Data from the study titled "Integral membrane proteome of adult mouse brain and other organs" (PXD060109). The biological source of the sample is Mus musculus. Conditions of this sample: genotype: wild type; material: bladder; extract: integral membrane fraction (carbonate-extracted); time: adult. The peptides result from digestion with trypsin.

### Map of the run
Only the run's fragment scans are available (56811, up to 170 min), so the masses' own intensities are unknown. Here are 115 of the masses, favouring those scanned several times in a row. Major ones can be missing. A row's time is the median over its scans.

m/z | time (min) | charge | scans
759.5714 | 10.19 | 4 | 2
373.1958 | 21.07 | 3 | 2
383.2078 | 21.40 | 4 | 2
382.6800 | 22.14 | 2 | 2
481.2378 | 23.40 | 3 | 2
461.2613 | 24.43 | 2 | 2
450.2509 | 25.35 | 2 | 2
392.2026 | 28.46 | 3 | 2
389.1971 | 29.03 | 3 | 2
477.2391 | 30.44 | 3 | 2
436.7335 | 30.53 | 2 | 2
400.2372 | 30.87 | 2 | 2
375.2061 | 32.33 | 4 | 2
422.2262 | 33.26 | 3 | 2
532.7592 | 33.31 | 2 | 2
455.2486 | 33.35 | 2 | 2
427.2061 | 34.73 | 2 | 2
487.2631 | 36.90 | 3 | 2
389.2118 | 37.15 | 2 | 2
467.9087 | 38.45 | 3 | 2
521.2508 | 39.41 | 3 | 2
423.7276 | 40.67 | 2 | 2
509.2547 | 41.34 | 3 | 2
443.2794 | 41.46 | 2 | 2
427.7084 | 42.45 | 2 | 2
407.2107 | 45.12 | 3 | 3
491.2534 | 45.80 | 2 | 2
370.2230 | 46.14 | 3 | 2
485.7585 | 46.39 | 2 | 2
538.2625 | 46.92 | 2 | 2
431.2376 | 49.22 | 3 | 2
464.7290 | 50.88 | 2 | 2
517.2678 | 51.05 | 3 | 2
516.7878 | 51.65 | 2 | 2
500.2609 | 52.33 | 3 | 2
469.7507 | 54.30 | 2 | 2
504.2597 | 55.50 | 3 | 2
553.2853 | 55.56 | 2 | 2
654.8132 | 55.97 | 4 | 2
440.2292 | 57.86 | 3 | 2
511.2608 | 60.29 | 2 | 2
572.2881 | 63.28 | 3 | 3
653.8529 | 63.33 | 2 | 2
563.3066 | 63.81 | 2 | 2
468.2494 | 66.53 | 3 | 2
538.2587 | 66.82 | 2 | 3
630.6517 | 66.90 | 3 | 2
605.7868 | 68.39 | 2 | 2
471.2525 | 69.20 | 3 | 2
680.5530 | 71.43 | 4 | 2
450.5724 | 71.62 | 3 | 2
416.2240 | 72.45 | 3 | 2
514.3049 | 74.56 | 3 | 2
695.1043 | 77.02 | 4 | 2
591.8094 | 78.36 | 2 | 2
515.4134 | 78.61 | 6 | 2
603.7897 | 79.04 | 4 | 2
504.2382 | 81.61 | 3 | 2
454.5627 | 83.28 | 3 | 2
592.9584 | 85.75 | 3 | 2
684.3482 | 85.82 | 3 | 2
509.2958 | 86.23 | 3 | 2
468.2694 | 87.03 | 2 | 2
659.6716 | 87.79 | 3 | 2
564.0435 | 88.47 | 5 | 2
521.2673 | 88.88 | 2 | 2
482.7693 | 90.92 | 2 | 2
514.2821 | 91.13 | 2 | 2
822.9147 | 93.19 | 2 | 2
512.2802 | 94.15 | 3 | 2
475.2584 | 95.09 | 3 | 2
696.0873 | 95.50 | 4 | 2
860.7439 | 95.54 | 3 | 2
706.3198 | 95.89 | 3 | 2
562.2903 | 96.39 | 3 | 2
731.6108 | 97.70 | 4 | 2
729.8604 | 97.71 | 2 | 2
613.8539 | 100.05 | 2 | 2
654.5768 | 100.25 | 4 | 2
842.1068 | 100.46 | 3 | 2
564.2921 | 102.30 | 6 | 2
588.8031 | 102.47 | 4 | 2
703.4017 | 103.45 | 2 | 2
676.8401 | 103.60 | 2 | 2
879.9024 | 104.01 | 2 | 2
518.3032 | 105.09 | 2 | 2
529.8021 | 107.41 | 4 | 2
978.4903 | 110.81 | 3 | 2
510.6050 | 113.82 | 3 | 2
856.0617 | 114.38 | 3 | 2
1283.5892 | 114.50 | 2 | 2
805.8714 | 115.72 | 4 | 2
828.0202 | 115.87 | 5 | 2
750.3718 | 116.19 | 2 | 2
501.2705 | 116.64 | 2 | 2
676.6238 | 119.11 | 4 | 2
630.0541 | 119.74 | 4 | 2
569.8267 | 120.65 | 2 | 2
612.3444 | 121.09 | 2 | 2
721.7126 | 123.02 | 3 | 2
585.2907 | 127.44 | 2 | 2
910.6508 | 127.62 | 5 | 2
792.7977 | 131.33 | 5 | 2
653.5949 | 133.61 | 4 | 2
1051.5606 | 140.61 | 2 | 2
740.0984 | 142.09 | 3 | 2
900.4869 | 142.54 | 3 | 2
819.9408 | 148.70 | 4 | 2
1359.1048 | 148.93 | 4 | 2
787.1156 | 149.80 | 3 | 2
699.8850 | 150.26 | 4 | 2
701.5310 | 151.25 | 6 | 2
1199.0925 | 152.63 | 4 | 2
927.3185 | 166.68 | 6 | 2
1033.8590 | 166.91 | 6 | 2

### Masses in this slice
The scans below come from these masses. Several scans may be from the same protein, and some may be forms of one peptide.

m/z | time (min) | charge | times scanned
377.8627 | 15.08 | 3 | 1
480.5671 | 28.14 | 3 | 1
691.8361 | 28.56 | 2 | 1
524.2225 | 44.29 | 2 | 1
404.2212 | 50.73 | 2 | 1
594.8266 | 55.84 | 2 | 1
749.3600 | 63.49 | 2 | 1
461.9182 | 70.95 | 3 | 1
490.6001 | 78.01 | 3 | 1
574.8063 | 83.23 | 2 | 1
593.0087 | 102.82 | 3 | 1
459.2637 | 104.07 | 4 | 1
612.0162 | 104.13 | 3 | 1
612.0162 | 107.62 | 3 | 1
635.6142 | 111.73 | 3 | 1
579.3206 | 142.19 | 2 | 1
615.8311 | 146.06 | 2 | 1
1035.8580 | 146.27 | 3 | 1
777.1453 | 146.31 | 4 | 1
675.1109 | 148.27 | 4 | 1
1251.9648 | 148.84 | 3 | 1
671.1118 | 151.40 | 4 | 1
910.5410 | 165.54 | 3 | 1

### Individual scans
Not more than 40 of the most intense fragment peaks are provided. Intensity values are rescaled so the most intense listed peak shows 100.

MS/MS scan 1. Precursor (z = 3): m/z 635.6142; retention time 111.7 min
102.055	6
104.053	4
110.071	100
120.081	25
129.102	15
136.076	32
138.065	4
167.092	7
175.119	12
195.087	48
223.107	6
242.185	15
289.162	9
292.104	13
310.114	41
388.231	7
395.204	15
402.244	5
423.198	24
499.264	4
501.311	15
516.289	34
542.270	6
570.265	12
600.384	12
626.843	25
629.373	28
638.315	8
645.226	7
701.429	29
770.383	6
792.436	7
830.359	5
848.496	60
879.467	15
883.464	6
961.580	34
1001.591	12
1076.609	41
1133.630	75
Peptide call: none found
A peptide near this m/z would explain some peaks: HGDIFTVLVGGR (2+, m/z 635.85): y1 175.119, b2 195.087, y3 289.162, b3 310.114, y4 388.231, b4 423.198, y5 501.311, b5 570.265, y6 600.384, y7 701.429, b7 770.383, y8 848.496, b8 883.464, y9 961.580, y10 1076.609, y11 1133.630

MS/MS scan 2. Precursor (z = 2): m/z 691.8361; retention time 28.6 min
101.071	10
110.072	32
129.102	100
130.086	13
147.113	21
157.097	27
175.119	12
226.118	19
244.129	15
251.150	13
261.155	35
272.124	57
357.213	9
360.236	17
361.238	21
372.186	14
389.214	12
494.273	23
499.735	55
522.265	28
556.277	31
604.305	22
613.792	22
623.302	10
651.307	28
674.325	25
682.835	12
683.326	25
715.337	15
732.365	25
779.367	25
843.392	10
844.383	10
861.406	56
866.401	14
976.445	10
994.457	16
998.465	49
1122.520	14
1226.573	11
Peptide call: GVDLHEQSQQNK
Certainty: 99%
From: Ras-related protein Rab-5B (Rab5b, P61021)
Peak identities:
- 101.071: Q immonium
- 110.072: H immonium
- 129.102: a2
- 130.086: y1-NH3
- 147.113: y1
- 157.097: b2
- 244.129: a3
- 251.150: internal-LH
- 261.155: y2
- 272.124: b3
- 372.186: y3-NH3
- 389.214: y3
- 494.273: a5
- 499.735: y8++
- 522.265: b5
- 556.277: y9++
- 604.305: y5
- 613.792: y10++
- 651.307: b6
- 682.835: parent-H2O++
- 683.326: parent-NH3++
- 715.337: y6-NH3
- 732.365: y6
- 779.367: b7
- 843.392: y7-H2O
- 844.383: y7-NH3
- 861.406: y7
- 866.401: b8
- 976.445: b9-H2O
- 994.457: b9
- 998.465: y8
- 1122.520: b10
- 1226.573: y10

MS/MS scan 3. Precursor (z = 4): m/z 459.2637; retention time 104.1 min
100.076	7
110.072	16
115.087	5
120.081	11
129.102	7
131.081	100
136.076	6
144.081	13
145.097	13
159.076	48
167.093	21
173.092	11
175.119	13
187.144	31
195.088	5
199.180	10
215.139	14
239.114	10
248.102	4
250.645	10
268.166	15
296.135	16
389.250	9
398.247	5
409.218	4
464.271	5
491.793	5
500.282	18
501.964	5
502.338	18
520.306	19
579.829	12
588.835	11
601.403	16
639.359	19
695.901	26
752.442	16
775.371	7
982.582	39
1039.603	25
Peptide call: SAATLITHPFH(+57.02)VITLR
Certainty: 85%
Could also be: something else, 15%
From: Mitochondrial carrier homolog 2 (Mtch2, Q791V5)
Peak identities:
- 110.072: H immonium
- 120.081: F immonium
- 131.081: a2
- 145.097: internal-AT-CO
- 159.076: b2
- 173.092: internal-AT
- 175.119: y1
- 187.144: internal-TL-CO
- 215.139: internal-TL
- 239.114: internal-TH
- 389.250: y3
- 398.247: y6++
- 464.271: y11+++
- 501.964: y12+++
- 502.338: y4
- 520.306: y8++
- 579.829: y9-H2O++
- 588.835: y9++
- 601.403: y5
- 639.359: y10++
- 695.901: y11++
- 752.442: y12++
- 1039.603: y8

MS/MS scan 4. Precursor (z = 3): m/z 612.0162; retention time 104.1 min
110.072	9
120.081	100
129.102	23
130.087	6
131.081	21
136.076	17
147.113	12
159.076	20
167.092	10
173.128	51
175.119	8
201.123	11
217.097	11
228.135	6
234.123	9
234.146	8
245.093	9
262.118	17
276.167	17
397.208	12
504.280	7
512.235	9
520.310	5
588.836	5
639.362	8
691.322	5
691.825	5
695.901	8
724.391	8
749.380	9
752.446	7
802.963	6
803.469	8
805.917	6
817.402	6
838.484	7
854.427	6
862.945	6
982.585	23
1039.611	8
Peptide call: SAATLITHPFH(+57.02)VITLR
Certainty: 35%
Could also be: SAATLITH(+57.02)PFHVITLR, 35%; something else, 30%
From: Mitochondrial carrier homolog 2 (Mtch2, Q791V5), if the peptide is right
Peak identities (best match):
- 110.072: H immonium
- 120.081: F immonium
- 131.081: a2
- 159.076: b2
- 175.119: y1
- 520.310: y8++
- 588.836: y9++
- 639.362: y10++
- 695.901: y11++
- 752.446: y12++
- 802.963: y13++
- 803.469: y13++ isotope
- 838.484: y14++
- 1039.611: y8

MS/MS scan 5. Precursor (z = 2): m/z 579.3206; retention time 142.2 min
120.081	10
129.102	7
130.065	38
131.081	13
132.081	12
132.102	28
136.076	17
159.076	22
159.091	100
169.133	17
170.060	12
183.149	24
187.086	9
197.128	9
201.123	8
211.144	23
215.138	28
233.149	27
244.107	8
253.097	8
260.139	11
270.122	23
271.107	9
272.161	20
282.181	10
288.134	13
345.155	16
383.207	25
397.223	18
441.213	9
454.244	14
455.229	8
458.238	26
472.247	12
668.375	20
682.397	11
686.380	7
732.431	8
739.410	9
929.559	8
Peptide call: WTLAPIWGTL
Certainty: 99%
From: Translocator protein (Tspo, P50637)
Peak identities:
- 131.081: internal-GT-CO
- 132.102: y1
- 159.076: internal-GT
- 159.091: W immonium
- 183.149: internal-PI-CO
- 211.144: internal-PI
- 215.138: y2-H2O
- 233.149: y2
- 244.107: internal-WG
- 260.139: a2
- 270.122: b2-H2O
- 272.161: y3-H2O
- 282.181: internal-LAP
- 288.134: b2
- 345.155: internal-WGT
- 383.207: b3-H2O
- 397.223: internal-PIW
- 454.244: b4-H2O
- 458.238: y4-H2O
- 472.247: b4
- 668.375: y6-H2O
- 682.397: b6
- 686.380: y6
- 739.410: y7-H2O

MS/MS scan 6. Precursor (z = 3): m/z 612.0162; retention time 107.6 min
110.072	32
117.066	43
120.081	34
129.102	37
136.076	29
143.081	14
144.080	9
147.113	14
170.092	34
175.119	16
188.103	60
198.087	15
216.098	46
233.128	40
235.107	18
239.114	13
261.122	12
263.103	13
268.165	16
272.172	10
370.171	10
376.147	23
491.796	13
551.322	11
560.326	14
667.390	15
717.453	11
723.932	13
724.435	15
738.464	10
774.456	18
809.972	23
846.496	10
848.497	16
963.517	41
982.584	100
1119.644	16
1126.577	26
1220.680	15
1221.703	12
Peptide call: (+57.02)-SAATLITHPFHVITLR
Certainty: 65%
Could also be: something else, 35%
From: Mitochondrial carrier homolog 2 (Mtch2, Q791V5), if the peptide is right
Peak identities:
- 110.072: H immonium
- 117.066: a1
- 120.081: F immonium
- 143.081: internal-AA
- 175.119: y1
- 188.103: a2
- 198.087: b2-H2O
- 216.098: b2
- 239.114: internal-TH
- 370.171: b4-H2O
- 491.796: y8++
- 551.322: y9-H2O++
- 560.326: y9++
- 667.390: y11++
- 723.932: y12++
- 724.435: y12++ isotope
- 738.464: y6
- 774.456: y13++
- 809.972: y14++
- 982.584: y8
- 1119.644: y9
- 1220.680: y10

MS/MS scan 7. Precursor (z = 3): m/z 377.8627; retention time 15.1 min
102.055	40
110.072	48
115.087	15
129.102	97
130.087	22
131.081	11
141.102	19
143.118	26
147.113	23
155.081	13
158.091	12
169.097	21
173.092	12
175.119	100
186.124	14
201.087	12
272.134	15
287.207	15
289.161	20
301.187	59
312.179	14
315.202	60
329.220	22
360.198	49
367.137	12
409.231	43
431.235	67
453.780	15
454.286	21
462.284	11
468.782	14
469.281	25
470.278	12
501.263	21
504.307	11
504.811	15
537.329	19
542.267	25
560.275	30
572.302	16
Peptide call: TKAEAAEAANR
Certainty: 98%
From: Guanylate-binding protein 2 (Gbp2, Q9Z0E6)
Peak identities:
- 102.055: E immonium
- 158.091: y1-NH3
- 175.119: y1
- 272.134: y2-NH3
- 289.161: y2
- 301.187: b3
- 360.198: y3
- 431.235: y4
- 501.263: b5
- 542.267: y5-H2O
- 560.275: y5
- 572.302: b6

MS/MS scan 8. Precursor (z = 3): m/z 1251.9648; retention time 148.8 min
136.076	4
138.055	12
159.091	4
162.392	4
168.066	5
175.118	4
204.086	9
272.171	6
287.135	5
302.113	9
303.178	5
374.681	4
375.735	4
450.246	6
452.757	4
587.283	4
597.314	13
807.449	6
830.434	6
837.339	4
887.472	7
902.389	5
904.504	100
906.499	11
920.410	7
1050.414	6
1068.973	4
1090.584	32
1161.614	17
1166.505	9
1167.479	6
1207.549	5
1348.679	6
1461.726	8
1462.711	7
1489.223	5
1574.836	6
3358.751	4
Peptide call: ELGGFTEDAM(+15.99)VPLGLYTGQLALNWAWPPIFFGAR
Certainty: 90%
From: Translocator protein (Tspo, P50637)
Peak identities:
- 136.076: Y immonium
- 159.091: W immonium
- 175.118: y1
- 287.135: internal-TGQ
- 303.178: y3
- 450.246: y4
- 452.757: y8++
- 587.283: b6-H2O
- 597.314: y5
- 807.449: y7
- 887.472: y8-NH3
- 902.389: b9-H2O
- 904.504: y8
- 920.410: b9
- 1090.584: y9
- 1161.614: y10
- 1166.505: b11
- 1461.726: y12
- 1574.836: y13

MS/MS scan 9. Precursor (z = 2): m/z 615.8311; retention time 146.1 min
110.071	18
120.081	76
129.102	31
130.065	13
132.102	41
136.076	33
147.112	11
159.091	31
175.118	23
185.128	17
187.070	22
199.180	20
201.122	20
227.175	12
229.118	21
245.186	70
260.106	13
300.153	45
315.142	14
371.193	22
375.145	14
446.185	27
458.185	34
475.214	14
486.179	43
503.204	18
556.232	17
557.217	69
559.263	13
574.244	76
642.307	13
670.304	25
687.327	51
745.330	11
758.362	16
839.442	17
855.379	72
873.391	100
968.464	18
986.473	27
Peptide call: QMGWALADLLL
Certainty: 99%
From: Translocator protein (Tspo, P50637)
Peak identities:
- 132.102: y1
- 159.091: W immonium
- 185.128: internal-AL
- 187.070: internal-AD
- 201.122: internal-DL-CO
- 227.175: y2-H2O
- 229.118: internal-DL
- 245.186: y2
- 260.106: b2
- 300.153: internal-LAD
- 315.142: internal-GWA
- 371.193: internal-ALAD
- 375.145: internal-MGW
- 446.185: internal-MGWA
- 475.214: a4
- 486.179: b4-NH3
- 503.204: b4
- 556.232: b5-H2O
- 557.217: b5-NH3
- 574.244: b5
- 670.304: b6-NH3
- 687.327: b6
- 758.362: b7
- 855.379: b8-H2O
- 873.391: b8
- 968.464: b9-H2O
- 986.473: b9

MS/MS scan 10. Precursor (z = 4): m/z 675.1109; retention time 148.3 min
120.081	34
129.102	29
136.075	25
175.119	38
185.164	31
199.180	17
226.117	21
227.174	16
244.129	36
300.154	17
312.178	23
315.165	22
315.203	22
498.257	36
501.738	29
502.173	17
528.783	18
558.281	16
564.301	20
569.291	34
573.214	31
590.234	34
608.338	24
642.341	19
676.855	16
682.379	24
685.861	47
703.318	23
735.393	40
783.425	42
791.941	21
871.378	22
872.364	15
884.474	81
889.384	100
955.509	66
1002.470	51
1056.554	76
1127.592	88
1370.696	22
Peptide call: QM(+15.99)GWALADLLLVSGVATATTLAWHR
Certainty: 99%
From: Translocator protein (Tspo, P50637)
Peak identities:
- 175.119: y1
- 199.180: internal-LL-CO
- 226.117: internal-VSG-H2O
- 227.174: internal-LL
- 244.129: internal-VSG
- 300.154: internal-LAD
- 312.178: y2
- 315.165: internal-SGVA
- 498.257: y3
- 502.173: b4-NH3
- 528.783: y9++
- 564.301: y10++
- 569.291: y4
- 573.214: b5-NH3
- 590.234: b5
- 642.341: y12++
- 676.855: y13-H2O++
- 682.379: y5
- 685.861: y13++
- 703.318: b6
- 735.393: y14++
- 783.425: y6
- 791.941: y15++
- 871.378: b8-H2O
- 872.364: b8-NH3
- 884.474: y7
- 889.384: b8
- 955.509: y8
- 1002.470: b9
- 1056.554: y9
- 1127.592: y10
- 1370.696: y13

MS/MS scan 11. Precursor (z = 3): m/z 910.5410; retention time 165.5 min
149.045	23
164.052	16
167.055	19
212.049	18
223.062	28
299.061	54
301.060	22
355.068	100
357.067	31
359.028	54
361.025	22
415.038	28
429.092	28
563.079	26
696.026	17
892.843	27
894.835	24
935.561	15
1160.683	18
Peptide call: no confident match

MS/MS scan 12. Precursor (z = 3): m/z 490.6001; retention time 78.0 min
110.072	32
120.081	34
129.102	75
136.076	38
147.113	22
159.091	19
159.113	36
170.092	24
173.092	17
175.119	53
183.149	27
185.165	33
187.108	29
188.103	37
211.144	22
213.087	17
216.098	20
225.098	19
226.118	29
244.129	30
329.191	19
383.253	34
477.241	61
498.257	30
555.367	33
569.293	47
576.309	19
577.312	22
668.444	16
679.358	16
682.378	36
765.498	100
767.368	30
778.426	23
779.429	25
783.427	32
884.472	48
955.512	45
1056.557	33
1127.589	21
Against scan 10, the neutral mass is about 1227.64 Da lighter. Shared peaks include scan 10's y3, y4, y5, y6, y7, y8, y9 and y10.
Peptide call: VSGVATATTLAWHR
Certainty: 99%
From: Translocator protein (Tspo, P50637)
Peak identities:
- 110.072: H immonium
- 159.091: W immonium
- 159.113: a2
- 173.092: internal-AT
- 175.119: y1
- 187.108: b2
- 226.118: b3-H2O
- 244.129: b3
- 498.257: y3
- 569.293: y4
- 682.378: y5
- 783.427: y6
- 884.472: y7
- 955.512: y8
- 1056.557: y9
- 1127.589: y10

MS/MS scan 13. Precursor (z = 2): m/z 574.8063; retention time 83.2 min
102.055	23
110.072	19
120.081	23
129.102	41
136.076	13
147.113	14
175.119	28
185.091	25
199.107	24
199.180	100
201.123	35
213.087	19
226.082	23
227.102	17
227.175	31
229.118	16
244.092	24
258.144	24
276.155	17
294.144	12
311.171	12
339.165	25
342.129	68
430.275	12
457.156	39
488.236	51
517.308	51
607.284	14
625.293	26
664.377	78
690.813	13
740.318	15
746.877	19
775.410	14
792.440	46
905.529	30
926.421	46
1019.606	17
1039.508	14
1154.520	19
Peptide call: ENLQFSAALR
Certainty: 99%
From: Broad substrate specificity ATP-binding cassette transporter ABCG2 (Abcg2, Q7TMS5)
Peak identities:
- 102.055: a1
- 120.081: F immonium
- 175.119: y1
- 226.082: b2-H2O
- 244.092: b2
- 339.165: b3-H2O
- 430.275: y4
- 517.308: y5
- 664.377: y6
- 775.410: y7-NH3
- 792.440: y7
- 905.529: y8
Likely co-fragmented peptide: LLDPEDISVDHPDEK (3+, m/z 574.61): y1 147.113, b2 227.175, y2 276.155, y4 488.236, y5 625.293, y6 740.318, y8 926.421, y9 1039.508

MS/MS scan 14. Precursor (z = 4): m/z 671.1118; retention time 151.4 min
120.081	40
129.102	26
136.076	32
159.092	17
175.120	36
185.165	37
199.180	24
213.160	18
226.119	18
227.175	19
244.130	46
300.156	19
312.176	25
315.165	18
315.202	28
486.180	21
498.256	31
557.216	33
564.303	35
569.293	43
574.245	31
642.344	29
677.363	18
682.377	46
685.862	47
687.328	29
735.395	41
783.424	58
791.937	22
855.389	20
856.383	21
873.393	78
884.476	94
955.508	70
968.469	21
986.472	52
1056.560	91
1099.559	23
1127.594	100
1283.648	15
Against scan 10, the neutral mass is about 16.00 Da lighter. The peaks in common include scan 10's y8, y9, y10, y10++, y12++, y13++, y14++ and y15++. Shifted by that mass: that scan's b5 to 574.245, b6 to 687.328, b8 to 873.393, b9 to 986.472.
Peptide call: QMGWALADLLLVSGVATATTLAWHR
Certainty: 99%
From: Translocator protein (Tspo, P50637)
Peak identities:
- 159.092: W immonium
- 175.120: y1
- 185.165: internal-LV-CO
- 199.180: internal-LL-CO
- 213.160: internal-LV
- 226.119: internal-VSG-H2O
- 227.175: internal-LL
- 244.130: internal-VSG
- 300.156: internal-LAD
- 312.176: y2
- 315.165: internal-SGVA
- 486.180: b4-NH3
- 498.256: y3
- 557.216: b5-NH3
- 564.303: y10++
- 569.293: y4
- 574.245: b5
- 642.344: y12++
- 682.377: y5
- 685.862: y13++
- 687.328: b6
- 735.395: y14++
- 783.424: y6
- 791.937: y15++
- 855.389: b8-H2O
- 873.393: b8
- 884.476: y7
- 955.508: y8
- 968.469: b9-H2O
- 986.472: b9
- 1056.560: y9
- 1099.559: b10
- 1127.594: y10

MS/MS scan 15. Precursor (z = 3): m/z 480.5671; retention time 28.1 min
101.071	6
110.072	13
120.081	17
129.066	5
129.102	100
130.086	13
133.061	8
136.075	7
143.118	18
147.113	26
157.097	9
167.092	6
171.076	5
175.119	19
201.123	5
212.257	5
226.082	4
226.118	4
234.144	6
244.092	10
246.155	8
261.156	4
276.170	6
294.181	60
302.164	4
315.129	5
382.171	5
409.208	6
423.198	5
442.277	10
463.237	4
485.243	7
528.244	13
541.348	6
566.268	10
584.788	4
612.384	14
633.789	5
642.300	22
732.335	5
Peptide call: GVDLH(+57.02)EQSQQNK
Certainty: 25%
Could also be: GVDLHE(+57.02)QSQQNK, 10%; something else, 65%
From: Ras-related protein Rab-5B (Rab5b, P61021), if the peptide is right
Peak identities (best match):
- 101.071: Q immonium
- 110.072: H immonium
- 129.102: a2
- 130.086: y1-NH3
- 147.113: y1
- 157.097: b2
- 261.156: y2
- 423.198: internal-DLH(+57.02)
- 528.244: y8++
- 584.788: y9++
- 633.789: y10-NH3++
- 642.300: y10++

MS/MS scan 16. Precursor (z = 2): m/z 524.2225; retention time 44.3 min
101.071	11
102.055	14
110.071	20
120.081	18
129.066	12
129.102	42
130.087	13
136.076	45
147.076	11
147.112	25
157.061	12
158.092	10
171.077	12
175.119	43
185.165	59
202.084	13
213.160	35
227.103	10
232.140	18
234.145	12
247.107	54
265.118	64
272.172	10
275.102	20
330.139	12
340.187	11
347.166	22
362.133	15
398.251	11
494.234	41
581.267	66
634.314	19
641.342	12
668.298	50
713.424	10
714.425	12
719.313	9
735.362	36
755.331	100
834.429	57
Peptide call: EYSSSFD(+57.02)R
Certainty: 75%
Could also be: something else, 25%
From: Mitochondrial carrier homolog 2 (Mtch2, Q791V5), if the peptide is right
Peak identities:
- 102.055: a1
- 120.081: F immonium
- 136.076: Y immonium
- 158.092: y1-NH3
- 175.119: y1
- 265.118: a2
- 275.102: b2-H2O
- 330.139: y2-NH3
- 347.166: y2
- 362.133: b3-H2O
- 494.234: y3
- 581.267: y4
- 668.298: y5
- 755.331: y6

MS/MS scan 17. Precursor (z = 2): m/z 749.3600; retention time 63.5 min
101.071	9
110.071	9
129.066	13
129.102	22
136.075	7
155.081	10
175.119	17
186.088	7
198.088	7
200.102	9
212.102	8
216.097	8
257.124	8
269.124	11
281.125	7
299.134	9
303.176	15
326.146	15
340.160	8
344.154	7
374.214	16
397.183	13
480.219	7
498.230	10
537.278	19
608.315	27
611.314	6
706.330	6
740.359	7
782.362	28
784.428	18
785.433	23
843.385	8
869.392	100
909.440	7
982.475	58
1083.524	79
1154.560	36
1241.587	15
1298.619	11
Peptide call: no reliable match

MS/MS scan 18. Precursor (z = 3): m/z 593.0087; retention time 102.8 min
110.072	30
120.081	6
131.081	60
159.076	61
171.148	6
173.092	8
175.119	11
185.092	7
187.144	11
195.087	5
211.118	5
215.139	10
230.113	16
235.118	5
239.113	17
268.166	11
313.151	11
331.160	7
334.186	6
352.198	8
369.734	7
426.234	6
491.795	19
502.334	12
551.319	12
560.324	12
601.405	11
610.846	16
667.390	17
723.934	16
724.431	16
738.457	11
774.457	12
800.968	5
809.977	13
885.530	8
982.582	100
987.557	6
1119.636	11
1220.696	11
Compared with scan 3, this peptide measures about 57.02 Da lighter. Recurring here: scan 3's b2, y1, y4 and y5. Shifted by that mass, divided by the ion's charge: scan 3's y6++ to 369.734, y8 to 982.582, y8++ to 491.795, y9++ to 560.324, y10++ to 610.846.
Peptide call: SAATLITHPFHVITLR
Certainty: 99%
From: Mitochondrial carrier homolog 2 (Mtch2, Q791V5)
Peak identities:
- 110.072: H immonium
- 120.081: F immonium
- 131.081: a2
- 159.076: b2
- 173.092: internal-AT
- 175.119: y1
- 187.144: internal-TL-CO
- 211.118: internal-TH-CO
- 215.139: internal-TL
- 230.113: b3
- 235.118: internal-HP
- 239.113: internal-TH
- 313.151: b4-H2O
- 331.160: b4
- 334.186: internal-ITH-H2O
- 352.198: internal-ITH
- 369.734: y6++
- 426.234: b5-H2O
- 491.795: y8++
- 502.334: y4
- 551.319: y9-H2O++
- 560.324: y9++
- 601.405: y5
- 610.846: y10++
- 667.390: y11++
- 723.934: y12++
- 724.431: y12++ isotope
- 738.457: y6
- 774.457: y13++
- 800.968: y14-H2O++
- 809.977: y14++
- 885.530: y7
- 982.582: y8
- 1119.636: y9
- 1220.696: y10

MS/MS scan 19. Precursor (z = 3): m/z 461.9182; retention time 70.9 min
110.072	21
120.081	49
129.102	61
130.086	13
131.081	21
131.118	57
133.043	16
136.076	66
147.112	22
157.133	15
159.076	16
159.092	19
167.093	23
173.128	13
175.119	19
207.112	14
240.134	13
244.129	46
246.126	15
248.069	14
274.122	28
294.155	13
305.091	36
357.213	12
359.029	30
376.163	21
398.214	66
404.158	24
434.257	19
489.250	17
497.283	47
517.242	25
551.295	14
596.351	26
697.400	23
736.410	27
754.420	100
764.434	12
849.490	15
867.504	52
Peptide call: LC(+57.02)SGVLGTVVH(+57.02)GK
Certainty: 70%
Could also be: something else, 30%
From: Mitochondrial carrier homolog 2 (Mtch2, Q791V5), if the peptide is right
Peak identities:
- 110.072: H immonium
- 129.102: y1-H2O
- 130.086: y1-NH3
- 131.081: internal-GT-CO
- 133.043: C(cam) immonium
- 147.112: y1
- 159.076: internal-GT
- 244.129: internal-SGV
- 246.126: a2
- 248.069: internal-C(+57.02)S
- 274.122: b2
- 294.155: internal-VH(+57.02)
- 305.091: internal-C(+57.02)SG
- 357.213: internal-SGVL
- 398.214: y3
- 404.158: internal-C(+57.02)SGV
- 434.257: y8++
- 489.250: a5
- 497.283: y4
- 517.242: b5
- 596.351: y5
- 697.400: y6
- 736.410: y7-H2O
- 754.420: y7
- 849.490: y8-H2O
- 867.504: y8

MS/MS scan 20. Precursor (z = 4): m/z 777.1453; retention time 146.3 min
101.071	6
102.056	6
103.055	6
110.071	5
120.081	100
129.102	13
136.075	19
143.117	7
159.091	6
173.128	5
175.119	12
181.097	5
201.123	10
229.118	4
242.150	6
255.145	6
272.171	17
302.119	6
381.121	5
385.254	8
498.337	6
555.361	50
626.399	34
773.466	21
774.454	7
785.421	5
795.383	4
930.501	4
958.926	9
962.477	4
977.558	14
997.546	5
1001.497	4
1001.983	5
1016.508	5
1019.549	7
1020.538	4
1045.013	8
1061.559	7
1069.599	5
Peptide call: YC(+57.02)GLC(+57.02)DSIVTIYREEGIVGFFAGLIPR
Certainty: 90%
From: Mitochondrial carrier homolog 2 (Mtch2, Q791V5)
Peak identities:
- 102.056: E immonium
- 120.081: F immonium
- 136.075: Y immonium
- 173.128: internal-SI-CO
- 175.119: y1
- 201.123: internal-SI
- 242.150: internal-AGL
- 255.145: y2-NH3
- 272.171: y2
- 381.121: b3
- 385.254: y3
- 498.337: y4
- 555.361: y5
- 626.399: y6
- 773.466: y7
- 958.926: b16++
- 977.558: y9
- 1019.549: y18++

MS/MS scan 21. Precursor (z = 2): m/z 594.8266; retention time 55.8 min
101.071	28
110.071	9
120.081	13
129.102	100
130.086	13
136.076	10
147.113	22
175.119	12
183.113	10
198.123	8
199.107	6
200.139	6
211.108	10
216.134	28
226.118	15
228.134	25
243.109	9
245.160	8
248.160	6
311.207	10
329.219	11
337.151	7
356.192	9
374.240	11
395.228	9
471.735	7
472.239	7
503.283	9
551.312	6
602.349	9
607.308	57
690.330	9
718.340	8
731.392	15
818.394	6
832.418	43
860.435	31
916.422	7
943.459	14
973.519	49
Peptide call: KSLEDLLNEK
Certainty: 90%
Could also be: SKLEDLLNEK, 10%
From: Microtubule-associated tumor suppressor 1 homolog (Mtus1, Q5HZI1)
Peak identities (best match):
- 129.102: y1-H2O
- 130.086: y1-NH3
- 147.113: y1
- 198.123: b2-H2O
- 199.107: b2-NH3
- 216.134: b2
- 311.207: b3-H2O
- 329.219: b3
- 503.283: y4
- 731.392: y6
- 860.435: y7
- 973.519: y8
Likely co-fragmented peptide: LNQPQPDFTK (2+, m/z 594.31): b2 228.134, y2 248.160, b3 356.192, y3 395.228, y5 607.308, y7 832.418

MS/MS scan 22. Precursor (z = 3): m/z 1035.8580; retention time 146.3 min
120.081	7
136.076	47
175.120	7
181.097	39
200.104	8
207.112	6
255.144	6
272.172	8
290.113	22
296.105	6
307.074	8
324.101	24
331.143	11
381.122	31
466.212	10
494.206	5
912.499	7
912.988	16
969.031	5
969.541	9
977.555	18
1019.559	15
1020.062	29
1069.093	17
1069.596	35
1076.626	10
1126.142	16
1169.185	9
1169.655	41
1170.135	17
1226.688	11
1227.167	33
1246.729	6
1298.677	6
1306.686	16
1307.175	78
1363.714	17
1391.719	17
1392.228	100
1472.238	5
Same neutral mass as scan 20, at another charge and at about the same time. Recurring here: that scan's b3, y1, y2, y9 and y18++.
Peptide call: YC(+57.02)GLC(+57.02)DSIVTIYREEGIVGFFAGLIPR
Certainty: 99%
From: Mitochondrial carrier homolog 2 (Mtch2, Q791V5)
Peak identities:
- 120.081: F immonium
- 136.076: Y immonium
- 175.120: y1
- 255.144: y2-NH3
- 272.172: y2
- 296.105: a2
- 324.101: b2
- 331.143: internal-C(+57.02)GL
- 381.122: b3
- 466.212: a4
- 494.206: b4
- 912.499: y16++
- 969.031: y17++
- 969.541: y17++ isotope
- 977.555: y9
- 1019.559: y18++
- 1020.062: y18++ isotope
- 1069.093: y19++
- 1069.596: y19++ isotope
- 1076.626: y10
- 1246.729: y12
- 1306.686: y23++

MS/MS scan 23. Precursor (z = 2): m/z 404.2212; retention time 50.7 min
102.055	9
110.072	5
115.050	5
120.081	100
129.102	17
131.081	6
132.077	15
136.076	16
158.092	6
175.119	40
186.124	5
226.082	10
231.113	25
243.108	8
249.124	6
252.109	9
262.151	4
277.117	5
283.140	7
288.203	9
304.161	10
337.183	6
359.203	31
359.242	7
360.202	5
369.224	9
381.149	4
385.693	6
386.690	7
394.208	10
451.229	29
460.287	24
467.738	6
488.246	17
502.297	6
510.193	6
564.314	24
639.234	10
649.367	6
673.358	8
Peptide call: unidentified
A peptide near this m/z would explain some peaks: NHEEEITALR (3+, m/z 404.54): y1 175.119, b2 252.109, y2 288.203, y3 359.242, b3 381.149, y4 460.287, b4 510.193, b5 639.234

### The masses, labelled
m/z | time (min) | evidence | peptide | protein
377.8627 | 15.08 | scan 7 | TKAEAAEAANR | Gbp2
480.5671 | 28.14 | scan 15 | GVDLH(+57.02)EQSQQNK (only a guess) | Rab5b, if the peptide is right
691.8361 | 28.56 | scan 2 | GVDLHEQSQQNK | Rab5b
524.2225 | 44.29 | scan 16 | EYSSSFD(+57.02)R (uncertain) | Mtch2, if the peptide is right
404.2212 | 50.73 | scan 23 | unlabelled | -
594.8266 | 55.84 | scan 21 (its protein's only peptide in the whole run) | KSLEDLLNEK | Mtus1 (rests on one peptide)
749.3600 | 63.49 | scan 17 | unlabelled | -
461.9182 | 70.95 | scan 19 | LC(+57.02)SGVLGTVVH(+57.02)GK (uncertain) | Mtch2, if the peptide is right
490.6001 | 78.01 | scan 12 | VSGVATATTLAWHR | Tspo
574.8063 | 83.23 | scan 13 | ENLQFSAALR | Abcg2
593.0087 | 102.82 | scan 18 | SAATLITHPFHVITLR | Mtch2
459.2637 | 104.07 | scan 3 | SAATLITHPFH(+57.02)VITLR | Mtch2
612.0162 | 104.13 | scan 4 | SAATLITHPFH(+57.02)VITLR (only a guess) | Mtch2, if the peptide is right
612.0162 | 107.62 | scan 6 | (+57.02)-SAATLITHPFHVITLR (uncertain) | Mtch2, if the peptide is right
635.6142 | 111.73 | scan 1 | unlabelled | -
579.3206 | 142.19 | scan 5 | WTLAPIWGTL | Tspo
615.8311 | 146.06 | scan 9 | QMGWALADLLL | Tspo
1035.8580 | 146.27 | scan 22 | YC(+57.02)GLC(+57.02)DSIVTIYREEGIVGFFAGLIPR | Mtch2
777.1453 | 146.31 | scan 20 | YC(+57.02)GLC(+57.02)DSIVTIYREEGIVGFFAGLIPR | Mtch2
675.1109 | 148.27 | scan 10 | QM(+15.99)GWALADLLLVSGVATATTLAWHR | Tspo
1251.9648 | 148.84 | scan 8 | ELGGFTEDAM(+15.99)VPLGLYTGQLALNWAWPPIFFGAR | Tspo
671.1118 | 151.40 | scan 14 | QMGWALADLLLVSGVATATTLAWHR | Tspo
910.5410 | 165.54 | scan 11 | unlabelled | -

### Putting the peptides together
- Scans 3, 18, 20 and 22: 2 peptides of Mitochondrial carrier homolog 2 (Mtch2, Q791V5). These scans cover residues 132-147 and 159-185 of its 303 residues. Scans 4, 6, 16 and 19 may belong here too.
- Scans 5, 8, 9, 10, 12 and 14: 5 peptides of Translocator protein (Tspo, P50637). These scans cover residues 47-56 and 70-128 of its 169 residues.